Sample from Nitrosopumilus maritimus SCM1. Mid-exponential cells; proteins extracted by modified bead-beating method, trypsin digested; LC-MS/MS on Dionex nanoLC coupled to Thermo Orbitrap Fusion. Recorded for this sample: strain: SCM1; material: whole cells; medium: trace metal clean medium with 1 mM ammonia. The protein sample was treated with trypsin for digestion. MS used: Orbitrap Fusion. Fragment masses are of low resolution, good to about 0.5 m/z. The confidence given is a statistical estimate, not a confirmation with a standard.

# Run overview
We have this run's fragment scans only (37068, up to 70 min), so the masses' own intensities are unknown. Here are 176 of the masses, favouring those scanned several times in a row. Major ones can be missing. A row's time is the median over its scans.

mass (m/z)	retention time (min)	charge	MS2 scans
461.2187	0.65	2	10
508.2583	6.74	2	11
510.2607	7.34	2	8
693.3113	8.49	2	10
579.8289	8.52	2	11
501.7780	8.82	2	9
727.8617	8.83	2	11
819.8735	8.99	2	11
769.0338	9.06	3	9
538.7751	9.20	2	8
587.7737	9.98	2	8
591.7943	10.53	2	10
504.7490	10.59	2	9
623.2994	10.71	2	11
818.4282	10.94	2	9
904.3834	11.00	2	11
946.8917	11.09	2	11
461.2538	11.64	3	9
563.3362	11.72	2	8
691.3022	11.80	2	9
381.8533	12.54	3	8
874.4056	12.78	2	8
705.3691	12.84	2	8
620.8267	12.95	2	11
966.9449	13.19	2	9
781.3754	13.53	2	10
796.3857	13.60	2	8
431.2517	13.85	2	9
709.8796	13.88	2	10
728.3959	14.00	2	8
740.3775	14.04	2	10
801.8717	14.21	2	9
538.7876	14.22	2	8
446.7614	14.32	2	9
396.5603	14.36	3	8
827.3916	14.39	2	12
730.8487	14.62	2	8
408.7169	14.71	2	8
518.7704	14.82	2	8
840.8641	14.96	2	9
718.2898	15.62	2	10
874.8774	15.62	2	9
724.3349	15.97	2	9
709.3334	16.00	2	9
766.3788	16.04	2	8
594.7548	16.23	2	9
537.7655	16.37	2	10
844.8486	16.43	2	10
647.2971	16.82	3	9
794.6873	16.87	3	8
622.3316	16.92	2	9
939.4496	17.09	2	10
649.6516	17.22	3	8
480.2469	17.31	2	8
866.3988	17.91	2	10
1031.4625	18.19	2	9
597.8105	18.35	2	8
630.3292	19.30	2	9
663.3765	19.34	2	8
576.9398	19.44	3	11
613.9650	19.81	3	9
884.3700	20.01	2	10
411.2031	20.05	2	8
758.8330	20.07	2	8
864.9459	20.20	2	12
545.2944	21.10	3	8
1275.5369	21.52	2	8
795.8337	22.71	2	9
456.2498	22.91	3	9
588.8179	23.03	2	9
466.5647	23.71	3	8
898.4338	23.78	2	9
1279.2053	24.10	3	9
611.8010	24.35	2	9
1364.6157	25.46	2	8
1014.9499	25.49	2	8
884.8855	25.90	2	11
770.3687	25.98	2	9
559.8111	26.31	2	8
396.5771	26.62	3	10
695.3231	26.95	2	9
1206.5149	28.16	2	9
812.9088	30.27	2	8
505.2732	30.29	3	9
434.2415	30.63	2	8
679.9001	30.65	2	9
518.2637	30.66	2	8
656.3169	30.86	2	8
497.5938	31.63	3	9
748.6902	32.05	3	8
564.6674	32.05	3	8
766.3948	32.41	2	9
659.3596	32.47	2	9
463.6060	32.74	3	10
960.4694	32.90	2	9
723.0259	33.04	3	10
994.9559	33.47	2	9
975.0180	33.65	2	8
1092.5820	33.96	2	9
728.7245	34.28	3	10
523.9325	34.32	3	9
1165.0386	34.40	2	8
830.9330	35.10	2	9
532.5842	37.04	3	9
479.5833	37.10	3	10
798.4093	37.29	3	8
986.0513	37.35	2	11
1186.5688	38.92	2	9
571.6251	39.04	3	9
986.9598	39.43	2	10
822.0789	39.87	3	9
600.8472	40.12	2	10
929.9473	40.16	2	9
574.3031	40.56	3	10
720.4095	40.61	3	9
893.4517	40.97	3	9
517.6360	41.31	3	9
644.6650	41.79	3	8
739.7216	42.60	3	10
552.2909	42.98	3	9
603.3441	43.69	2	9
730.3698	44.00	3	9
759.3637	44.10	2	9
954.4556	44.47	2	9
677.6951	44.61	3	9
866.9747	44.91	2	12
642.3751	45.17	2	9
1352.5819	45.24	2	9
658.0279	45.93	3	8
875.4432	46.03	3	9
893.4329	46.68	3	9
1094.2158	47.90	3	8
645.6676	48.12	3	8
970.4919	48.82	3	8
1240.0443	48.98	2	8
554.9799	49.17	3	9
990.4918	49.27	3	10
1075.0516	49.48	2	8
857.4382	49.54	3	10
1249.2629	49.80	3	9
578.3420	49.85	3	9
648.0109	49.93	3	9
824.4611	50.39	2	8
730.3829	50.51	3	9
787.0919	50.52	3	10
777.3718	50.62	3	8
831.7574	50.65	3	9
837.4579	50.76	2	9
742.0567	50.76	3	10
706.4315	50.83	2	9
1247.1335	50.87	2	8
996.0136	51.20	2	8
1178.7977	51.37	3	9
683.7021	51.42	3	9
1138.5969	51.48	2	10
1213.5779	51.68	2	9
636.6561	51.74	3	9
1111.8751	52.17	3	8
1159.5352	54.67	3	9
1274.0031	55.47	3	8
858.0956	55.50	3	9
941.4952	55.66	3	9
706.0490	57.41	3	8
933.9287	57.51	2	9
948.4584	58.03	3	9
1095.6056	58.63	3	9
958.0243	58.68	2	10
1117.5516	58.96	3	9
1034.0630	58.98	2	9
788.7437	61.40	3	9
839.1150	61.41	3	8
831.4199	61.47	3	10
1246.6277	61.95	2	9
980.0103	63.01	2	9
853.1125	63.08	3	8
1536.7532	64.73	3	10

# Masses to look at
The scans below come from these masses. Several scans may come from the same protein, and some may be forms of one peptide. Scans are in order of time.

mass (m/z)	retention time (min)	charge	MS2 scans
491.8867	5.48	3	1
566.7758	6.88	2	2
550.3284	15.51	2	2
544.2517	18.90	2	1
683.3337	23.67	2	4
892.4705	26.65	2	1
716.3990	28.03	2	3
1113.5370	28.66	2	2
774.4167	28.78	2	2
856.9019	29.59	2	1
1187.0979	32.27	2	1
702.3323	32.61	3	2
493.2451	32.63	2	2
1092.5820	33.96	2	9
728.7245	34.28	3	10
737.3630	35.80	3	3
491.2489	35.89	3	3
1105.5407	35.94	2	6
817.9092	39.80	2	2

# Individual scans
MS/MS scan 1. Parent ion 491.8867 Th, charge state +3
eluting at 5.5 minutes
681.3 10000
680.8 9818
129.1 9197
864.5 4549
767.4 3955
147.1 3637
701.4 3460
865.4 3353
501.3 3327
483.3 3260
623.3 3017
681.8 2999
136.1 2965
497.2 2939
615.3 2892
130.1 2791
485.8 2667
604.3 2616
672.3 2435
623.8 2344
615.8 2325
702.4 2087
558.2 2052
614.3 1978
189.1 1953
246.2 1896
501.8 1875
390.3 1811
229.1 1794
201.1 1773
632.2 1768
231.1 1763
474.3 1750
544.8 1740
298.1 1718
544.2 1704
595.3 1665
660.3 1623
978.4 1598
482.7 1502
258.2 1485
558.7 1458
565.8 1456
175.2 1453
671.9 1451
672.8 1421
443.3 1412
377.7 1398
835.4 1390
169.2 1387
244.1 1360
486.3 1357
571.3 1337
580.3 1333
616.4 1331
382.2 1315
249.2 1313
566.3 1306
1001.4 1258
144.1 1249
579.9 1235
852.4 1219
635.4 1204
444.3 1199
Identified fragments: 129.1 -> y(1)-H2O, 136.1 -> immonium Y, 147.1 -> y(1), 201.1 -> a(2), 229.1 -> b(2), 246.2 -> y(2), 501.3 -> y(8)²⁺, 565.8 -> y(9)²⁺, 614.3 -> y(5), 623.3 -> y(10)²⁺, 680.8 -> y(11)²⁺, 701.4 -> y(6), 864.5 -> y(7), 1001.4 -> y(8)
Likeliest peptide: IDDEHYSAC[Carbamidomethyl]HVK
Chance of being right: 0.99
Other contenders: none in contention
Protein: Oligopeptide/dipeptide ABC transporter, ATPase subunit (Nmar_0652, A9A3B9)

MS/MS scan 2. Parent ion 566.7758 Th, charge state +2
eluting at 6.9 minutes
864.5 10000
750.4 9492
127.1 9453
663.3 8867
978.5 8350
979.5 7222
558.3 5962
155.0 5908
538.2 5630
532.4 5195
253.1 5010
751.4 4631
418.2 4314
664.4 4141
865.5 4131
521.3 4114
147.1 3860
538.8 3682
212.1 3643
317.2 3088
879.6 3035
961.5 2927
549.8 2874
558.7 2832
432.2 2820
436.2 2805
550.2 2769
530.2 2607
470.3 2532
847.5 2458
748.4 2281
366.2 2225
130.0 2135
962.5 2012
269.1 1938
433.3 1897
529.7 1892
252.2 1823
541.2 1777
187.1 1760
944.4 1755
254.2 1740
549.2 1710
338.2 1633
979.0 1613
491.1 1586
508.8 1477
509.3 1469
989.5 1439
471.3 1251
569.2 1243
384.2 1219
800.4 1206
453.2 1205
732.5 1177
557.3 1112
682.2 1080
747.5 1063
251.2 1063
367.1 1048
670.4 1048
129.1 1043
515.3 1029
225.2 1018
Identified fragments: 127.1 -> a(2), 129.1 -> y(1)-H2O, 147.1 -> y(1), 155.0 -> b(2), 251.2 -> b(3)-H2O, 269.1 -> b(3), 317.2 -> y(3), 366.2 -> b(4)-NH3, 418.2 -> y(4), 453.2 -> b(5)-NH3, 470.3 -> b(5), 515.3 -> y(5)-NH3, 532.4 -> y(5), 538.2 -> y(10)²⁺, 663.3 -> y(6), 664.4 -> y(6) isotope, 750.4 -> y(7), 751.4 -> y(7) isotope, 864.5 -> y(8), 865.5 -> y(8) isotope, 978.5 -> y(9)
Likeliest peptide: GPNNSMNTGLK
Chance of being right: 0.99
Other contenders: none in contention
Protein: Ammonia monooxygenase/methane monooxygenase, subunit C (amoC, A9A4U4)

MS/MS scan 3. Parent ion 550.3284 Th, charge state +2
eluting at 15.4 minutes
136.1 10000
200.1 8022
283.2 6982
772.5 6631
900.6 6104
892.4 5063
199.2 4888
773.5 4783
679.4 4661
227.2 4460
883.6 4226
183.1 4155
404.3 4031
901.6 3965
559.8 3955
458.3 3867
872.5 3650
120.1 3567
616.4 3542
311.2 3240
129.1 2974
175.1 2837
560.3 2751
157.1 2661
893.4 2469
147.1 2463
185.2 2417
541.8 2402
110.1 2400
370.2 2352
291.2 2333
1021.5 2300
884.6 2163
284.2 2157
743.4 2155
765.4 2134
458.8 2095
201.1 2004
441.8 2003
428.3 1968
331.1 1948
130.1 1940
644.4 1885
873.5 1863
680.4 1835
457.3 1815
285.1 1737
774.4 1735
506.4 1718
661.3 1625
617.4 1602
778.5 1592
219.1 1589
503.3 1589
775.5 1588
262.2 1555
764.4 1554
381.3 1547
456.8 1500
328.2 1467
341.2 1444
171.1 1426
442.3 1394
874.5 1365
Identified fragments: 129.1 -> y(1)-H2O, 147.1 -> y(1), 183.1 -> b(2)-NH3, 200.1 -> b(2), 291.2 -> y(3), 311.2 -> b(3)-NH3, 328.2 -> b(3), 404.3 -> y(4), 503.3 -> y(5), 616.4 -> y(6), 617.4 -> y(6) isotope, 679.4 -> b(7)-NH3, 680.4 -> b(7)-NH3 isotope, 772.5 -> y(8), 900.6 -> y(9), 901.6 -> y(9) isotope
Likeliest peptide: AQQGVLVIGSK
Chance of being right: 0.99
Other contenders: none in contention
Protein: DUF2299 domain-containing protein (Nmar_0791, A9A5H6)

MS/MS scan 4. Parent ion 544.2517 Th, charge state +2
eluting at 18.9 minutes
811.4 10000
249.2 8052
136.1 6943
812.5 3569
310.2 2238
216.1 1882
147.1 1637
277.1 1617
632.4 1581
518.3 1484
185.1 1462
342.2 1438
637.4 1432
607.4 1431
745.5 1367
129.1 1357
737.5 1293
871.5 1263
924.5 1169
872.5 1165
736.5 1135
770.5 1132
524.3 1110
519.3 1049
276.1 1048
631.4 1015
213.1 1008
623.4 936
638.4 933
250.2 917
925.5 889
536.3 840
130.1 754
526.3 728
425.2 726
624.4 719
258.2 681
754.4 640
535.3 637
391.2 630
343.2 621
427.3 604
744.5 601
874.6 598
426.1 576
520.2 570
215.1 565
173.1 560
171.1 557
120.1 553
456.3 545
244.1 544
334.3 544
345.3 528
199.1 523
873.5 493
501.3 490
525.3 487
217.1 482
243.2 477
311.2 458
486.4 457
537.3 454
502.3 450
Identified fragments: 120.1 -> immonium F, 129.1 -> y(1)-H2O, 147.1 -> y(1), 249.2 -> a(2), 258.2 -> y(2)-H2O, 276.1 -> y(2), 277.1 -> b(2), 334.3 -> b(3), 391.2 -> y(3), 535.3 -> p-H2O²⁺, 607.4 -> y(5), 736.5 -> y(6)-H2O, 754.4 -> y(6), 811.4 -> y(7), 924.5 -> y(8), 925.5 -> y(8) isotope
Likeliest peptide: YLGFSEDEK
Chance of being right: 0.99
Other contenders: none in contention
Protein: DUF2299 domain-containing protein (Nmar_0791, A9A5H6)

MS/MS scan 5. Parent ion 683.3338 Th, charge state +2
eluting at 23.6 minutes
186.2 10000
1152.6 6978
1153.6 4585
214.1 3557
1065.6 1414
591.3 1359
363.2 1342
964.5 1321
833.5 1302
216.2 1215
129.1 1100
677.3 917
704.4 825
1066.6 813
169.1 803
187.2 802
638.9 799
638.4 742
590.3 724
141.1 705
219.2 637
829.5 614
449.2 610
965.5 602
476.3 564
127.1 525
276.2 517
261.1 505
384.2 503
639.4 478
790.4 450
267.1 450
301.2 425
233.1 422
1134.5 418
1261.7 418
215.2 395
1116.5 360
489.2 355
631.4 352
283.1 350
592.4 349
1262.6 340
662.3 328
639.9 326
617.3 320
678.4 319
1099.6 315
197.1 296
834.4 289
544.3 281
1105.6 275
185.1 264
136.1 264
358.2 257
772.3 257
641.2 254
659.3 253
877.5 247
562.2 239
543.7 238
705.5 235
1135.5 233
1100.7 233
Identified fragments: 186.2 -> a(2), 197.1 -> b(2)-NH3, 214.1 -> b(2), 276.2 -> y(2), 283.1 -> b(3)-H2O, 301.2 -> b(3), 363.2 -> y(3), 384.2 -> b(4)-H2O, 476.3 -> y(4), 591.3 -> y(5), 592.4 -> y(5) isotope, 662.3 -> b(6), 704.4 -> y(6), 705.5 -> y(6) isotope, 833.5 -> y(7), 834.4 -> y(7) isotope, 964.5 -> y(8), 965.5 -> y(8) isotope, 1065.6 -> y(9), 1066.6 -> y(9) isotope, 1134.5 -> y(10)-H2O, 1135.5 -> y(10)-H2O isotope, 1152.6 -> y(10), 1153.6 -> y(10) isotope
Likeliest peptide: NVSTMEIDISKE
Chance of being right: 0.99
Other contenders: none in contention
Protein: DNA-binding protein (Nmar_0644, A9A3B1)

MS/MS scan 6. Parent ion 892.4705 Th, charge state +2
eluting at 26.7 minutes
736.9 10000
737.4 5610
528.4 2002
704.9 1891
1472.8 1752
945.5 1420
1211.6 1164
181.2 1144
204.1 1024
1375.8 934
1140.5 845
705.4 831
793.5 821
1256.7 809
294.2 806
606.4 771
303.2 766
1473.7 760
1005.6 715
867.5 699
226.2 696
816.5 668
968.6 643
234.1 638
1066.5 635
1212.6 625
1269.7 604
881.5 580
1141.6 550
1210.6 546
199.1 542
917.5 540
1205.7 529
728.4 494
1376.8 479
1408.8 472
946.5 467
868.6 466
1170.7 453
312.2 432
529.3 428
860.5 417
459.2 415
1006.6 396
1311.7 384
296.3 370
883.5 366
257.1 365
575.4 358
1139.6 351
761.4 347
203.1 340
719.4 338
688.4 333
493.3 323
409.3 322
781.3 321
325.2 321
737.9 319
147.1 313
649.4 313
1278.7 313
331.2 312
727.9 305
Identified fragments: 147.1 -> y(1), 181.2 -> b(2)-H2O, 199.1 -> b(2), 204.1 -> y(2), 294.2 -> b(3)-H2O, 303.2 -> y(3), 312.2 -> b(3), 409.3 -> b(4), 528.4 -> y(5), 529.3 -> y(5) isotope, 688.4 -> y(12)²⁺, 736.9 -> y(13)²⁺, 793.5 -> y(14)²⁺, 816.5 -> b(7), 867.5 -> y(8), 868.6 -> y(8) isotope, 883.5 -> p-H2O²⁺, 917.5 -> b(8), 968.6 -> y(9), 1256.7 -> b(11), 1278.7 -> y(11), 1375.8 -> y(12), 1376.8 -> y(12) isotope, 1472.8 -> y(13), 1473.7 -> y(13) isotope
Likeliest peptide: PTLPPYM[Oxidation]TPIEPQVGK
Chance of being right: 0.99
Other contenders: none in contention
Protein: Ammonia monooxygenase (Nmar_1500, A9A4U2)

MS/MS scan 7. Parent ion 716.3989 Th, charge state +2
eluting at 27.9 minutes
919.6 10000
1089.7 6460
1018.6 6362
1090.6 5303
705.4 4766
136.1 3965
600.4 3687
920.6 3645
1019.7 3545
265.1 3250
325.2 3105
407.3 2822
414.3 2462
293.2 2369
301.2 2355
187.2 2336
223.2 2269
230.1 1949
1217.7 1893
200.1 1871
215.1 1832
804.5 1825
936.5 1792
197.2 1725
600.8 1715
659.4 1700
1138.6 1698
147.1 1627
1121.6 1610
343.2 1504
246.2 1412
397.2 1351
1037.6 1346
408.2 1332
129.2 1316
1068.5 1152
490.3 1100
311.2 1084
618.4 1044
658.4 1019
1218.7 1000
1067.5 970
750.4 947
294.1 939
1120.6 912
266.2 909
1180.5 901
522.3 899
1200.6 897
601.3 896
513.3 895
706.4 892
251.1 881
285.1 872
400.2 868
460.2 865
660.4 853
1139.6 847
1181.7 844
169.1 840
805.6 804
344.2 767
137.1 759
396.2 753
Identified fragments: 129.2 -> y(1)-H2O, 147.1 -> y(1), 187.2 -> a(2), 197.2 -> b(2)-H2O, 215.1 -> b(2), 246.2 -> y(2), 325.2 -> b(3)-H2O, 343.2 -> b(3), 396.2 -> b(4)-H2O, 397.2 -> b(4)-NH3, 414.3 -> b(4), 490.3 -> y(4), 513.3 -> b(5), 600.4 -> y(5)-H2O, 618.4 -> y(5), 705.4 -> y(6), 706.4 -> y(6) isotope, 804.5 -> y(7), 805.6 -> y(7) isotope, 919.6 -> y(8), 920.6 -> y(8) isotope, 1018.6 -> y(9), 1019.7 -> y(9) isotope, 1089.7 -> y(10), 1090.6 -> y(10) isotope, 1200.6 -> y(11)-NH3, 1217.7 -> y(11), 1218.7 -> y(11) isotope
Likeliest peptide: ITQAVDVSQMIVK
Chance of being right: 0.99
Other contenders: none in contention
Protein: DNA-binding protein (Nmar_0644, A9A3B1)

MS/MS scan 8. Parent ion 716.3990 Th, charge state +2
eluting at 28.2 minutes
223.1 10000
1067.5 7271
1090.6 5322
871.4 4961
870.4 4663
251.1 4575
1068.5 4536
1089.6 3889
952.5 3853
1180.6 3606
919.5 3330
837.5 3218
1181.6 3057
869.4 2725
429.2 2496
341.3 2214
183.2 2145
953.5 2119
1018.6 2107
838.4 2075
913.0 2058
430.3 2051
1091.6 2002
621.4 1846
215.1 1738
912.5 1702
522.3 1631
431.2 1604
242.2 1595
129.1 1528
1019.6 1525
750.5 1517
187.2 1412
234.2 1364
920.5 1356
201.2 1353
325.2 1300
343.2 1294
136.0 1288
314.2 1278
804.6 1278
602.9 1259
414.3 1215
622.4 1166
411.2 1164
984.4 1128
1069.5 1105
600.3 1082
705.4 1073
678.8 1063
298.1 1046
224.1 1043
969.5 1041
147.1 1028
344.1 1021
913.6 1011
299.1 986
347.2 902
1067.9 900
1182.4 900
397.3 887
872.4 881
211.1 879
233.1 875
Same precursor as scan 7 and at about the same time. The peaks in common include that scan's b(3), b(4), y(1), y(6), y(7), y(8), y(9) and y(10).
Identified fragments: 129.1 -> y(1)-H2O, 147.1 -> y(1), 187.2 -> a(2), 215.1 -> b(2), 325.2 -> b(3)-H2O, 341.3 -> y(3)-H2O, 343.2 -> b(3), 397.3 -> b(4)-NH3, 414.3 -> b(4), 705.4 -> y(6), 804.6 -> y(7), 919.5 -> y(8), 920.5 -> y(8) isotope, 1018.6 -> y(9), 1019.6 -> y(9) isotope, 1089.6 -> y(10)
Likeliest peptide: ITQAVDVSQMIVK
Chance of being right: 0.90
Other contenders: none in contention
Protein: DNA-binding protein (Nmar_0644, A9A3B1)

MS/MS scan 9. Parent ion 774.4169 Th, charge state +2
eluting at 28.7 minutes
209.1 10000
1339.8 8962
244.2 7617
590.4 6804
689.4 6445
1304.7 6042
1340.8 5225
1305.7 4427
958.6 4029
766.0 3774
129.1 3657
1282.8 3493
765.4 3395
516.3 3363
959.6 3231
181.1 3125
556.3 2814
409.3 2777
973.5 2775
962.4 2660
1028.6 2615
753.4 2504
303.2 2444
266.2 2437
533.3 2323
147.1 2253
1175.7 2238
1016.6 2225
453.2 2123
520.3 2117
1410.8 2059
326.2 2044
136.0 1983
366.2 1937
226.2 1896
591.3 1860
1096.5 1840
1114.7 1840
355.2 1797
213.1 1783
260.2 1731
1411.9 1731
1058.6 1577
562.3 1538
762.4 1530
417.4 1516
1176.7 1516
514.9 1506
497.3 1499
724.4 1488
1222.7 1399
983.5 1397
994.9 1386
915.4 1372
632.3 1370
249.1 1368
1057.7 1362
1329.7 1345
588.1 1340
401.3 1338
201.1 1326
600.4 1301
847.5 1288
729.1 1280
Identified fragments: 129.1 -> y(1)-H2O, 147.1 -> y(1), 181.1 -> a(2), 209.1 -> b(2), 226.2 -> y(2)-H2O, 244.2 -> y(2), 266.2 -> b(3), 355.2 -> y(3)-H2O, 514.9 -> b(11)²⁺, 520.3 -> y(4), 590.4 -> b(7), 591.3 -> b(7) isotope, 762.4 -> y(6), 765.4 -> p-H2O²⁺, 915.4 -> b(10), 958.6 -> y(8), 1028.6 -> b(11), 1057.7 -> y(9), 1114.7 -> y(10), 1175.7 -> b(12), 1176.7 -> b(12) isotope, 1282.8 -> y(12), 1304.7 -> b(13), 1305.7 -> b(13) isotope, 1339.8 -> y(13), 1340.8 -> y(13) isotope, 1410.8 -> y(14), 1411.9 -> y(14) isotope
Likeliest peptide: HAGPAGVPVEIFEPK
Chance of being right: 0.99
Other contenders: none in contention
Protein: DUF2299 domain-containing protein (Nmar_0791, A9A5H6)

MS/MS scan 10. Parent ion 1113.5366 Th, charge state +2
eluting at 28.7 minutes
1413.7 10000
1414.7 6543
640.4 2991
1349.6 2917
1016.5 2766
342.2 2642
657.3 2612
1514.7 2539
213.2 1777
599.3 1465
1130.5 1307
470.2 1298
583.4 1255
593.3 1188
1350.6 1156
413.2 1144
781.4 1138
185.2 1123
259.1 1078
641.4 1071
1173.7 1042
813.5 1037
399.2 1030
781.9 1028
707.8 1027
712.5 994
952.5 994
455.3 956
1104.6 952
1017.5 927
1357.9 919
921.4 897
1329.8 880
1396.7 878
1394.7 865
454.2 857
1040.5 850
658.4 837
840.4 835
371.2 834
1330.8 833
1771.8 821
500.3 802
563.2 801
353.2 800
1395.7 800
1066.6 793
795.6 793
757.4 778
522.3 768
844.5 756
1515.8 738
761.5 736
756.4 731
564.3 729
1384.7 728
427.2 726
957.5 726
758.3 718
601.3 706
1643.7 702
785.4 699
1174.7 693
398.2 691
Identified fragments: 185.2 -> a(2), 213.2 -> b(2), 342.2 -> b(3), 427.2 -> a(4), 455.3 -> b(4), 583.4 -> b(6), 657.3 -> y(5), 658.4 -> y(5) isotope, 712.5 -> b(7), 756.4 -> y(6), 785.4 -> a(8), 795.6 -> b(8)-H2O, 813.5 -> b(8), 1016.5 -> y(8), 1017.5 -> y(8) isotope, 1104.6 -> p-H2O²⁺, 1130.5 -> y(9), 1413.7 -> y(12), 1414.7 -> y(12) isotope, 1514.7 -> y(13), 1515.8 -> y(13) isotope, 1643.7 -> y(14), 1771.8 -> y(16)
Likeliest peptide: LVELGAETPGENPYVAEM[Oxidation]YK
Chance of being right: 0.99
Other contenders: none in contention
Protein: Ammonia monooxygenase/methane monooxygenase, subunit C (amoC, A9A4U4)

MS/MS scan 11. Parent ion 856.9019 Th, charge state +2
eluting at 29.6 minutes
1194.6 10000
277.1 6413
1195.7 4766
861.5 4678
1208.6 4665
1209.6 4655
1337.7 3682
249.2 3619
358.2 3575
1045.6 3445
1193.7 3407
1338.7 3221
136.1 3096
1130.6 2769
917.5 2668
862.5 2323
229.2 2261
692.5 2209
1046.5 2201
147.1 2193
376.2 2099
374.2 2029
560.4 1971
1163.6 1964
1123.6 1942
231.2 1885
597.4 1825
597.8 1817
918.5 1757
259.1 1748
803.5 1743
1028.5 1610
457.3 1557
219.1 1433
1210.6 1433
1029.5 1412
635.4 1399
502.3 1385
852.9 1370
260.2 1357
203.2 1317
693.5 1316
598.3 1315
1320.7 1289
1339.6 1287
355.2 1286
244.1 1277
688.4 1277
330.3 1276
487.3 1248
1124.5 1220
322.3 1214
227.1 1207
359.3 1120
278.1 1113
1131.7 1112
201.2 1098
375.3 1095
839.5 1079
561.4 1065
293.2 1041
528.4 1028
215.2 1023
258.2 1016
Identified fragments: 136.1 -> immonium Y, 147.1 -> y(1), 249.2 -> a(2), 259.1 -> b(2)-H2O, 277.1 -> b(2), 358.2 -> b(3)-H2O, 359.3 -> b(3)-H2O isotope, 374.2 -> y(3), 376.2 -> b(3), 487.3 -> b(4)-H2O, 560.4 -> y(4), 688.4 -> y(5), 803.5 -> y(6), 917.5 -> y(7), 918.5 -> y(7) isotope, 1028.5 -> y(8)-NH3, 1045.6 -> y(8), 1046.5 -> y(8) isotope, 1208.6 -> y(9), 1320.7 -> y(10)-NH3, 1337.7 -> y(10), 1338.7 -> y(10) isotope
Likeliest peptide: EFVEYQNDQWNLK
Chance of being right: 0.99
Other contenders: none in contention
Protein: Streptogramin lyase (Nmar_1671, A9A1Q2)

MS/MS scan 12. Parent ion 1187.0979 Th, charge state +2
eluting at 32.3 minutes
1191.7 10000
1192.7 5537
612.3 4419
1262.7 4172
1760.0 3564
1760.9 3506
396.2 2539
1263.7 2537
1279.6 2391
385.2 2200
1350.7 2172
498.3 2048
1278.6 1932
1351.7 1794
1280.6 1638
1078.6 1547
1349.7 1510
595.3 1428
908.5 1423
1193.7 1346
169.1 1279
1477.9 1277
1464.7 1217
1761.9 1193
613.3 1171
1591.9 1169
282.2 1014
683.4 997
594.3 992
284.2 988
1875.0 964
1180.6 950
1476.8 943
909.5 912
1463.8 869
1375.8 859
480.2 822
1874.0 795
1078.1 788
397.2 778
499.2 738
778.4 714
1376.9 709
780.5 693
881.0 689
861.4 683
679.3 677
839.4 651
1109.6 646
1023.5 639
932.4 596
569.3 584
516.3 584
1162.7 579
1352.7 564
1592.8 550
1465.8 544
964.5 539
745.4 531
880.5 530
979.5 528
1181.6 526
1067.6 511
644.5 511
Identified fragments: 284.2 -> y(2), 612.3 -> b(11)²⁺, 979.5 -> y(18)-H2O²⁺, 1109.6 -> y(20)-H2O²⁺
Likeliest peptide: HPYTQALIDAISEPNPDNLHK
Chance of being right: 0.90
Other contenders: none in contention
Protein: Oligopeptide/dipeptide ABC transporter, ATPase subunit (Nmar_0652, A9A3B9)

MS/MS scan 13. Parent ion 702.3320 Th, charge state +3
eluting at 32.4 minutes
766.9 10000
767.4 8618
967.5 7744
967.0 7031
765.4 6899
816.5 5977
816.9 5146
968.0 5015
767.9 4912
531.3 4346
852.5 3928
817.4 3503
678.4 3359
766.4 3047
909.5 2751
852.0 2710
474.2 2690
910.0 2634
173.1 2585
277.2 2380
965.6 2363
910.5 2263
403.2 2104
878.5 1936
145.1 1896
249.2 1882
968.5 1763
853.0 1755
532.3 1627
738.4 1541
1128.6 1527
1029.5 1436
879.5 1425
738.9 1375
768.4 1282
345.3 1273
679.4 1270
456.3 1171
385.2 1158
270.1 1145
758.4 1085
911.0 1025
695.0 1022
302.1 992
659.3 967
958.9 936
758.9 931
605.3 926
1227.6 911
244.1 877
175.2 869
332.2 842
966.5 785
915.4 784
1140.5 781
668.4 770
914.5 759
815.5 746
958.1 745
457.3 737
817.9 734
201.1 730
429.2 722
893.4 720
Identified fragments: nothing assigned
Likeliest peptide: no confident match

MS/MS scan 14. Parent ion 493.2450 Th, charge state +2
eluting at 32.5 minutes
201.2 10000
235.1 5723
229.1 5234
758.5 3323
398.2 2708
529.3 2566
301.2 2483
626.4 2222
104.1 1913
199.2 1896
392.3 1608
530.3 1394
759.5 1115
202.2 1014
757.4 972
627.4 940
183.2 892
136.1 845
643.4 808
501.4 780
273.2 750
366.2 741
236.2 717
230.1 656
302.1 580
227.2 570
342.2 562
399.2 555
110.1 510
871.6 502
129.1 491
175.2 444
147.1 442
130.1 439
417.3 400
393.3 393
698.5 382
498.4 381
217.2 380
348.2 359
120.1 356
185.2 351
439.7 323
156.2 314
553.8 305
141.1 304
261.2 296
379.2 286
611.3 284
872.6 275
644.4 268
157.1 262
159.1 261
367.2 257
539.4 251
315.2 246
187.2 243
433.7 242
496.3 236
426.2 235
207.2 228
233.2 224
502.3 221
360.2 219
Identified fragments: 104.1 -> immonium M, 110.1 -> immonium H, 136.1 -> immonium Y, 201.2 -> a(2), 229.1 -> b(2) or y(2), 342.2 -> b(3)-H2O, 360.2 -> b(3), 392.3 -> y(3), 393.3 -> y(3) isotope, 529.3 -> y(4), 626.4 -> y(5), 627.4 -> y(5) isotope, 757.4 -> y(6)
Likeliest peptide: DLMPHYPI
Chance of being right: 0.99
Other contenders: none in contention
Protein: CMP/dCMP deaminase zinc-binding (Nmar_1471, A9A4R3)

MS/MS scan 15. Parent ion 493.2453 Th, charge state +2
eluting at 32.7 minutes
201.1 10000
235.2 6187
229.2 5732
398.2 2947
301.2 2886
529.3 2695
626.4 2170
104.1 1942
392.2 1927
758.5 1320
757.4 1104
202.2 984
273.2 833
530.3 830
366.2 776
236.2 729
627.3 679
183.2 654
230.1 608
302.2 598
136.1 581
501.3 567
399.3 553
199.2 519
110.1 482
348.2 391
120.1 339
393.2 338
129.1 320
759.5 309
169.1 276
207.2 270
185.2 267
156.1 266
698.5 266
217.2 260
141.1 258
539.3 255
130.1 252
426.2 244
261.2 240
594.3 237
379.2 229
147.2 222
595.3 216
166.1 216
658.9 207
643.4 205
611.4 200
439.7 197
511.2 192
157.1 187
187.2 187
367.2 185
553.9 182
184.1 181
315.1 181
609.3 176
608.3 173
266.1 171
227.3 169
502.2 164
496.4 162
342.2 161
The same precursor as scan 14 and at about the same time. The peaks in common include that scan's y(3), y(4) and y(5).
Identified fragments: 104.1 -> immonium M, 110.1 -> immonium H, 136.1 -> immonium Y, 201.1 -> a(2), 229.2 -> y(2) or b(2), 392.2 -> y(3), 393.2 -> y(3) isotope, 529.3 -> y(4), 530.3 -> y(4) isotope, 594.3 -> b(5), 626.4 -> y(5), 627.3 -> y(5) isotope, 757.4 -> y(6) or b(6)
Likeliest peptide: DLMPHYPI
Chance of being right: 0.99
Other contenders: none in contention
Protein: CMP/dCMP deaminase zinc-binding (Nmar_1471, A9A4R3)

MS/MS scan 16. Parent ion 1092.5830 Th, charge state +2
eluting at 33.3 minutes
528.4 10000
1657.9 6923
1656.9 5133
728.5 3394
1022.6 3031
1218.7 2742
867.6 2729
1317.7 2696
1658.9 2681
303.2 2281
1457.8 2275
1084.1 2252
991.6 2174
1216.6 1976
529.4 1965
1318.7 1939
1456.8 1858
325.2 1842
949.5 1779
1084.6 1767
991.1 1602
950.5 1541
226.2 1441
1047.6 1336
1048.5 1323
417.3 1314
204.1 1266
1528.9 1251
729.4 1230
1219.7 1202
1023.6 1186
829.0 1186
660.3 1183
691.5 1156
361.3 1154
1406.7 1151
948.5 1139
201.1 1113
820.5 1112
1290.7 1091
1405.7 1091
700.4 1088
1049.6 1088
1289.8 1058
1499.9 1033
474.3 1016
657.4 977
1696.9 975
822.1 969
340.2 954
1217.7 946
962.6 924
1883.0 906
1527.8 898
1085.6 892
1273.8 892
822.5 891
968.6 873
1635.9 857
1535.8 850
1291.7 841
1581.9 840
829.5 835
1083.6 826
Relative to scan 6, the neutral mass is about 400.22 Da heavier. The peaks in common include that scan's y(2), y(3), y(5), y(8) and y(9). Moved by the same mass: scan 6's b(7) to 1216.6 (b(10) here), b(8) to 1317.7 (b(11) here), b(11) to 1656.9 (b(14) here).
Identified fragments: 204.1 -> y(2), 303.2 -> y(3), 417.3 -> b(3), 528.4 -> y(5), 529.4 -> y(5) isotope, 657.4 -> y(6), 700.4 -> a(6), 728.5 -> b(6), 729.4 -> b(6) isotope, 829.0 -> b(14)²⁺, 867.6 -> y(8), 962.6 -> y(17)²⁺, 968.6 -> y(9), 991.1 -> b(17)²⁺, 1083.6 -> p-H2O²⁺, 1216.6 -> b(10), 1217.7 -> b(10) isotope, 1317.7 -> b(11), 1318.7 -> b(11) isotope, 1456.8 -> y(13), 1527.8 -> b(13), 1656.9 -> b(14)
Likeliest peptide: YPRPTLPPYMTPIEPQVGK
Chance of being right: 0.99
Other contenders: none in contention
Protein: Ammonia monooxygenase (Nmar_1500, A9A4U2)

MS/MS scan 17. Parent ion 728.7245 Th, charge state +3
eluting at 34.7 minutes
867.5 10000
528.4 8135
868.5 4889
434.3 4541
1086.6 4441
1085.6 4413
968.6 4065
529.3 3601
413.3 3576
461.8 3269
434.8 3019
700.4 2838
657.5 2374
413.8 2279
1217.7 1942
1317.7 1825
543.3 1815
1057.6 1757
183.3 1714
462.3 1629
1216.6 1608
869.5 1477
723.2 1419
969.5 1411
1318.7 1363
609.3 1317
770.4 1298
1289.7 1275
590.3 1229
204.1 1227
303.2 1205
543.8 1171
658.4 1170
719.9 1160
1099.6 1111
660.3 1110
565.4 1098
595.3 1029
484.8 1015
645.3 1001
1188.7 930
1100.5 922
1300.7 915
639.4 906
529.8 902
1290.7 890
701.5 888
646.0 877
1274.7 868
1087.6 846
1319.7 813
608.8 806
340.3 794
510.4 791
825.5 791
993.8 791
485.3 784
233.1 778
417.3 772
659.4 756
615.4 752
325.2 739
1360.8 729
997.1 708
Same neutral mass as scan 16, at another charge. Shared peaks include scan 16's b(10), b(11), y(2), y(3), y(5), y(6), y(8) and y(9).
Identified fragments: 204.1 -> y(2), 233.1 -> a(2), 303.2 -> y(3), 413.3 -> y(4)-H2O or b(7)²⁺, 417.3 -> b(3), 434.3 -> y(8)²⁺, 461.8 -> b(8)²⁺, 484.8 -> y(9)²⁺, 510.4 -> y(5)-H2O, 528.4 -> y(5), 529.3 -> y(5) isotope, 543.3 -> b(9)²⁺, 608.8 -> b(10)²⁺, 615.4 -> b(5), 639.4 -> y(6)-H2O, 657.5 -> y(6), 658.4 -> y(6) isotope, 719.9 -> y(13)-H2O²⁺, 770.4 -> y(7), 825.5 -> b(7), 867.5 -> y(8), 868.5 -> y(8) isotope, 968.6 -> y(9), 969.5 -> y(9) isotope, 1085.6 -> b(9), 1099.6 -> y(10), 1100.5 -> y(10) isotope, 1216.6 -> b(10), 1300.7 -> b(11)-NH3, 1317.7 -> b(11), 1318.7 -> b(11) isotope
Likeliest peptide: YPRPTLPPYMTPIEPQVGK
Chance of being right: 0.99
Other contenders: none in contention
Protein: Ammonia monooxygenase (Nmar_1500, A9A4U2)

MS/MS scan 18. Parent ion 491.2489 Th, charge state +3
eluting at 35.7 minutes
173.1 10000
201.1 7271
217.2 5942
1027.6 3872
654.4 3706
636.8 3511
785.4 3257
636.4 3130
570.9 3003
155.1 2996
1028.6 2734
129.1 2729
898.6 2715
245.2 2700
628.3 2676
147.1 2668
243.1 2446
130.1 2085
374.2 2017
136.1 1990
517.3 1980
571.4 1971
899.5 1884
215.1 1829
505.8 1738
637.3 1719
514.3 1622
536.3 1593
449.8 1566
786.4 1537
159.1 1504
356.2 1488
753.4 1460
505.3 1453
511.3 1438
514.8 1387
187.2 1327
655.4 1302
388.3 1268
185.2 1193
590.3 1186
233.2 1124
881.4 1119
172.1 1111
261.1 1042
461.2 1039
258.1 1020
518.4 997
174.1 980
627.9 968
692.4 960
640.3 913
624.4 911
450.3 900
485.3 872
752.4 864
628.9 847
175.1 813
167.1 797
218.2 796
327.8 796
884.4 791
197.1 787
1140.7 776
Identified fragments: 129.1 -> y(1)-H2O, 147.1 -> y(1), 173.1 -> a(2), 201.1 -> b(2), 258.1 -> y(2)-NH3, 327.8 -> y(5)²⁺, 388.3 -> y(3), 449.8 -> y(7)²⁺, 485.3 -> p-H2O³⁺, 514.3 -> y(8)²⁺, 517.3 -> y(4), 570.9 -> y(9)²⁺, 590.3 -> b(10)-H2O²⁺, 636.4 -> y(10)²⁺, 654.4 -> y(5), 655.4 -> y(5) isotope, 785.4 -> y(6), 786.4 -> y(6) isotope, 881.4 -> y(7)-NH3, 898.6 -> y(7), 899.5 -> y(7) isotope, 1027.6 -> y(8), 1028.6 -> y(8) isotope, 1140.7 -> y(9)
Likeliest peptide: AEMLELMHELQK
Chance of being right: 0.99
Other contenders: none in contention
Protein: Oligopeptide/dipeptide ABC transporter, ATPase subunit (Nmar_0652, A9A3B9)

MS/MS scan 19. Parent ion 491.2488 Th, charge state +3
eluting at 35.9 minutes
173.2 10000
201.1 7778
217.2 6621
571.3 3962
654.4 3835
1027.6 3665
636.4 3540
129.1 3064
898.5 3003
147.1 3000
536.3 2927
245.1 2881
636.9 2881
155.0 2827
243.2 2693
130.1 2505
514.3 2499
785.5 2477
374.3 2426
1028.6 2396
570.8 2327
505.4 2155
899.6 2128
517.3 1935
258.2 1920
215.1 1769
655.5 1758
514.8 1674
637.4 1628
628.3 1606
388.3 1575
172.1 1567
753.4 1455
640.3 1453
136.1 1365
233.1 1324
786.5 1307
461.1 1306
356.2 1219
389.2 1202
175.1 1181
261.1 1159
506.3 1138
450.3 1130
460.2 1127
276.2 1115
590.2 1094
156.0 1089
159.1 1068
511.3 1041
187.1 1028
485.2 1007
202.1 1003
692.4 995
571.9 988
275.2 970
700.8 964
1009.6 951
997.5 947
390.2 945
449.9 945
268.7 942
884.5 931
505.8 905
Same precursor as scan 18 and at about the same time. Recurring here: that scan's y(5), y(6), y(7), y(7)²⁺, y(8), y(8)²⁺, y(9)²⁺ and y(10)²⁺.
Identified fragments: 129.1 -> y(1)-H2O, 147.1 -> y(1), 173.2 -> a(2), 201.1 -> b(2), 258.2 -> y(2)-NH3, 275.2 -> y(2), 388.3 -> y(3), 449.9 -> y(7)²⁺, 514.3 -> y(8)²⁺, 517.3 -> y(4), 571.3 -> y(9)²⁺, 636.4 -> y(10)²⁺, 654.4 -> y(5), 655.5 -> y(5) isotope, 700.8 -> y(11)²⁺, 785.5 -> y(6), 786.5 -> y(6) isotope, 898.5 -> y(7), 899.6 -> y(7) isotope, 1027.6 -> y(8), 1028.6 -> y(8) isotope
Likeliest peptide: AEMLELMHELQK
Chance of being right: 0.99
Other contenders: none in contention
Protein: Oligopeptide/dipeptide ABC transporter, ATPase subunit (Nmar_0652, A9A3B9)

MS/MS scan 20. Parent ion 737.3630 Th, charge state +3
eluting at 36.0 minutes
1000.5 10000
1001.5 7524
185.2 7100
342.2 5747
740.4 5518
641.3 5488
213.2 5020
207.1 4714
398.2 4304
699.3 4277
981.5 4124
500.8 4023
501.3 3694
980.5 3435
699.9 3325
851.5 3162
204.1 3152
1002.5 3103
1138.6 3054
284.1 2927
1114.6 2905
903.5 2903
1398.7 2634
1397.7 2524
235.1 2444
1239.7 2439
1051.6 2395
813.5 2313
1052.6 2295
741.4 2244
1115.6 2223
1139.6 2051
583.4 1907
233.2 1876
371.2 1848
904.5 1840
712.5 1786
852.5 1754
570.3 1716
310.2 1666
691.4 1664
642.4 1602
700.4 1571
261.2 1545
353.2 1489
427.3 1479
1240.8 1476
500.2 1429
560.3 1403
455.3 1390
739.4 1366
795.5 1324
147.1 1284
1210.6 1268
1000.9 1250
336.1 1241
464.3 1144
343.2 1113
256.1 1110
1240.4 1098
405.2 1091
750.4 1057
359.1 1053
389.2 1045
Relative to scan 10, the neutral mass is about 15.99 Da lighter. Shared peaks include that scan's b(2), b(3), b(4), b(6), b(7) and b(8). Shifted by that mass: that scan's y(5) to 641.3, y(6) to 740.4, y(8) to 1000.5, y(9) to 1114.6, y(12) to 1397.7.
Identified fragments: 147.1 -> y(1), 185.2 -> a(2), 213.2 -> b(2), 310.2 -> y(2), 342.2 -> b(3), 427.3 -> a(4), 455.3 -> b(4), 500.8 -> y(8)²⁺, 570.3 -> y(4), 583.4 -> b(6), 641.3 -> y(5), 642.4 -> y(5) isotope, 699.3 -> y(12)²⁺, 712.5 -> b(7), 740.4 -> y(6), 741.4 -> y(6) isotope, 795.5 -> b(8)-H2O, 813.5 -> b(8), 903.5 -> y(7), 904.5 -> y(7) isotope, 1000.5 -> y(8), 1114.6 -> y(9), 1115.6 -> y(9) isotope, 1210.6 -> b(12), 1397.7 -> y(12), 1398.7 -> y(12) isotope
Likeliest peptide: LVELGAETPGENPYVAEMYK
Chance of being right: 0.99
Other contenders: none in contention
Protein: Ammonia monooxygenase/methane monooxygenase, subunit C (amoC, A9A4U4)

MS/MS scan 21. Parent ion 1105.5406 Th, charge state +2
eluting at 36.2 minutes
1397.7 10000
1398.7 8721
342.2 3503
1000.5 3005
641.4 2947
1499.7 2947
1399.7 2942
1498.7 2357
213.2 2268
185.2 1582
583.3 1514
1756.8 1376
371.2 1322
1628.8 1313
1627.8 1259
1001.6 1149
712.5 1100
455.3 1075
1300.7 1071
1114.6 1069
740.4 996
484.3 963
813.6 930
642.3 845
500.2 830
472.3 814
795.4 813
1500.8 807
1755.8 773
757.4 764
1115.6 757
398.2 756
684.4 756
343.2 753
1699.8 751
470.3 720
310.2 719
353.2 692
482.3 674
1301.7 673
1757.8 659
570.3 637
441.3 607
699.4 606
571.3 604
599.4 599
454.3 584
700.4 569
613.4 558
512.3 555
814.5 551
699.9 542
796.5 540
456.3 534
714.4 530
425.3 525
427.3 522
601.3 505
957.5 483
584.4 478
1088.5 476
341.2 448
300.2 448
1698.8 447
The same neutral mass as scan 20, in a different charge state and at about the same time. Recurring here: scan 20's y(2), y(4), y(5), y(6), y(8), y(9), y(12) and y(12)²⁺.
Identified fragments: 185.2 -> a(2), 213.2 -> b(2), 310.2 -> y(2), 342.2 -> b(3), 427.3 -> a(4), 441.3 -> y(3), 455.3 -> b(4), 484.3 -> a(5), 512.3 -> b(5), 570.3 -> y(4), 583.3 -> b(6), 584.4 -> b(6) isotope, 613.4 -> y(10)-H2O²⁺, 641.4 -> y(5), 642.3 -> y(5) isotope, 684.4 -> a(7), 699.4 -> y(12)²⁺, 712.5 -> b(7), 740.4 -> y(6), 795.4 -> b(8)-H2O, 813.6 -> b(8), 1000.5 -> y(8), 1001.6 -> y(8) isotope, 1114.6 -> y(9), 1115.6 -> y(9) isotope, 1300.7 -> y(11), 1301.7 -> y(11) isotope, 1397.7 -> y(12), 1398.7 -> y(12) isotope, 1498.7 -> y(13), 1627.8 -> y(14), 1628.8 -> y(14) isotope, 1698.8 -> y(15), 1755.8 -> y(16)
Likeliest peptide: LVELGAETPGENPYVAEMYK
Chance of being right: 0.99
Other contenders: none in contention
Protein: Ammonia monooxygenase/methane monooxygenase, subunit C (amoC, A9A4U4)

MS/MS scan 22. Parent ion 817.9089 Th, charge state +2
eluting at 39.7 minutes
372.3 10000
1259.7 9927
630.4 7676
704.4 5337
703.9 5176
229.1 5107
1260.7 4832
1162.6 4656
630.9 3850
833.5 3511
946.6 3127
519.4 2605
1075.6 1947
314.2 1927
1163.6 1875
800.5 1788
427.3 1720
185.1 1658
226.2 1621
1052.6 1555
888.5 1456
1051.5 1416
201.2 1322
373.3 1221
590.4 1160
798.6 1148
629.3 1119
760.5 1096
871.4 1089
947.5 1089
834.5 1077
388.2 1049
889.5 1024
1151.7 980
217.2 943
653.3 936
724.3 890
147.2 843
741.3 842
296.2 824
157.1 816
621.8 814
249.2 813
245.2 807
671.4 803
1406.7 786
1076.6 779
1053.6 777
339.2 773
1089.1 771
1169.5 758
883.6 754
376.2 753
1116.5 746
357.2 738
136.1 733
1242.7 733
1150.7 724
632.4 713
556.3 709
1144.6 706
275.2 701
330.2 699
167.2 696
Identified fragments: 147.2 -> y(1), 201.2 -> a(2), 229.1 -> b(2), 275.2 -> y(2), 372.3 -> y(3), 373.3 -> y(3) isotope, 376.2 -> b(3), 519.4 -> y(4), 590.4 -> y(5), 630.4 -> y(11)²⁺, 671.4 -> b(6)-H2O, 703.9 -> y(12)²⁺, 704.4 -> y(6), 833.5 -> y(7), 834.5 -> y(7) isotope, 946.6 -> y(8), 947.5 -> y(8) isotope, 1075.6 -> y(9), 1076.6 -> y(9) isotope, 1116.5 -> b(10), 1144.6 -> y(10)-H2O, 1162.6 -> y(10), 1163.6 -> y(10) isotope, 1242.7 -> y(11)-NH3, 1259.7 -> y(11), 1260.7 -> y(11) isotope, 1406.7 -> y(12)
Likeliest peptide: IDFPSEIENAFPQK
Chance of being right: 0.99
Other contenders: none in contention
Protein: Streptogramin lyase (Nmar_1671, A9A1Q2)

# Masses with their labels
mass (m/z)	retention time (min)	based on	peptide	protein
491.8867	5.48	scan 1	IDDEHYSAC[Carbamidomethyl]HVK	Oligopeptide/dipeptide ABC transporter, ATPase subunit (A9A3B9)
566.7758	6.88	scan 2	GPNNSMNTGLK	amoC
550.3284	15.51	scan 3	AQQGVLVIGSK	DUF2299 domain-containing protein (A9A5H6)
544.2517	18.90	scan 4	YLGFSEDEK	DUF2299 domain-containing protein (A9A5H6)
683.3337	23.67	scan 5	NVSTMEIDISKE	DNA-binding protein (A9A3B1)
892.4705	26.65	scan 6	PTLPPYM[Oxidation]TPIEPQVGK	Ammonia monooxygenase (A9A4U2)
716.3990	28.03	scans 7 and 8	ITQAVDVSQMIVK	DNA-binding protein (A9A3B1)
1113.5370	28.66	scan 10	LVELGAETPGENPYVAEM[Oxidation]YK	amoC
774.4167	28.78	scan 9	HAGPAGVPVEIFEPK	DUF2299 domain-containing protein (A9A5H6)
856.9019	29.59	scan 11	EFVEYQNDQWNLK	Streptogramin lyase (A9A1Q2)
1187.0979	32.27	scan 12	HPYTQALIDAISEPNPDNLHK	Oligopeptide/dipeptide ABC transporter, ATPase subunit (A9A3B9)
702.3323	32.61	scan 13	unassigned	-
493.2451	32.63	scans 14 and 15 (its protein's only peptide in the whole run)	DLMPHYPI	CMP/dCMP deaminase zinc-binding (A9A4R3) (rests on one peptide)
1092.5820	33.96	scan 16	YPRPTLPPYMTPIEPQVGK	Ammonia monooxygenase (A9A4U2)
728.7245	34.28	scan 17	YPRPTLPPYMTPIEPQVGK	Ammonia monooxygenase (A9A4U2)
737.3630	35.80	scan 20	LVELGAETPGENPYVAEMYK	amoC
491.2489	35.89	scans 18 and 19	AEMLELMHELQK	Oligopeptide/dipeptide ABC transporter, ATPase subunit (A9A3B9)
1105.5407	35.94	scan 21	LVELGAETPGENPYVAEMYK	amoC
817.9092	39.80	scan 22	IDFPSEIENAFPQK	Streptogramin lyase (A9A1Q2)

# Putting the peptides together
- Scans 1, 12, 18 and 19: 3 peptides of Oligopeptide/dipeptide ABC transporter, ATPase subunit (Nmar_0652, A9A3B9). These scans cover residues 192-203, 249-269 and 309-320 of its 322 residues.
- Scans 2, 10, 20 and 21: 2 peptides of Ammonia monooxygenase/methane monooxygenase, subunit C (amoC, A9A4U4). These scans cover residues 90-100 and 158-177 of its 190 residues.
- Scans 3, 4 and 9: 3 peptides of DUF2299 domain-containing protein (Nmar_0791, A9A5H6). These scans cover residues 37-62 and 73-81 of its 149 residues.
- Scans 5, 7 and 8: 2 peptides of DNA-binding protein (Nmar_0644, A9A3B1). These scans cover residues 26-38 and 66-77 of its 77 residues.
- Scans 6, 16 and 17: 2 peptides of Ammonia monooxygenase (Nmar_1500, A9A4U2). These scans cover residues 156-174 of its 216 residues.
- Scans 11 and 22: 2 peptides of Streptogramin lyase (Nmar_1671, A9A1Q2). These scans cover residues 126-138 and 177-190 of its 524 residues.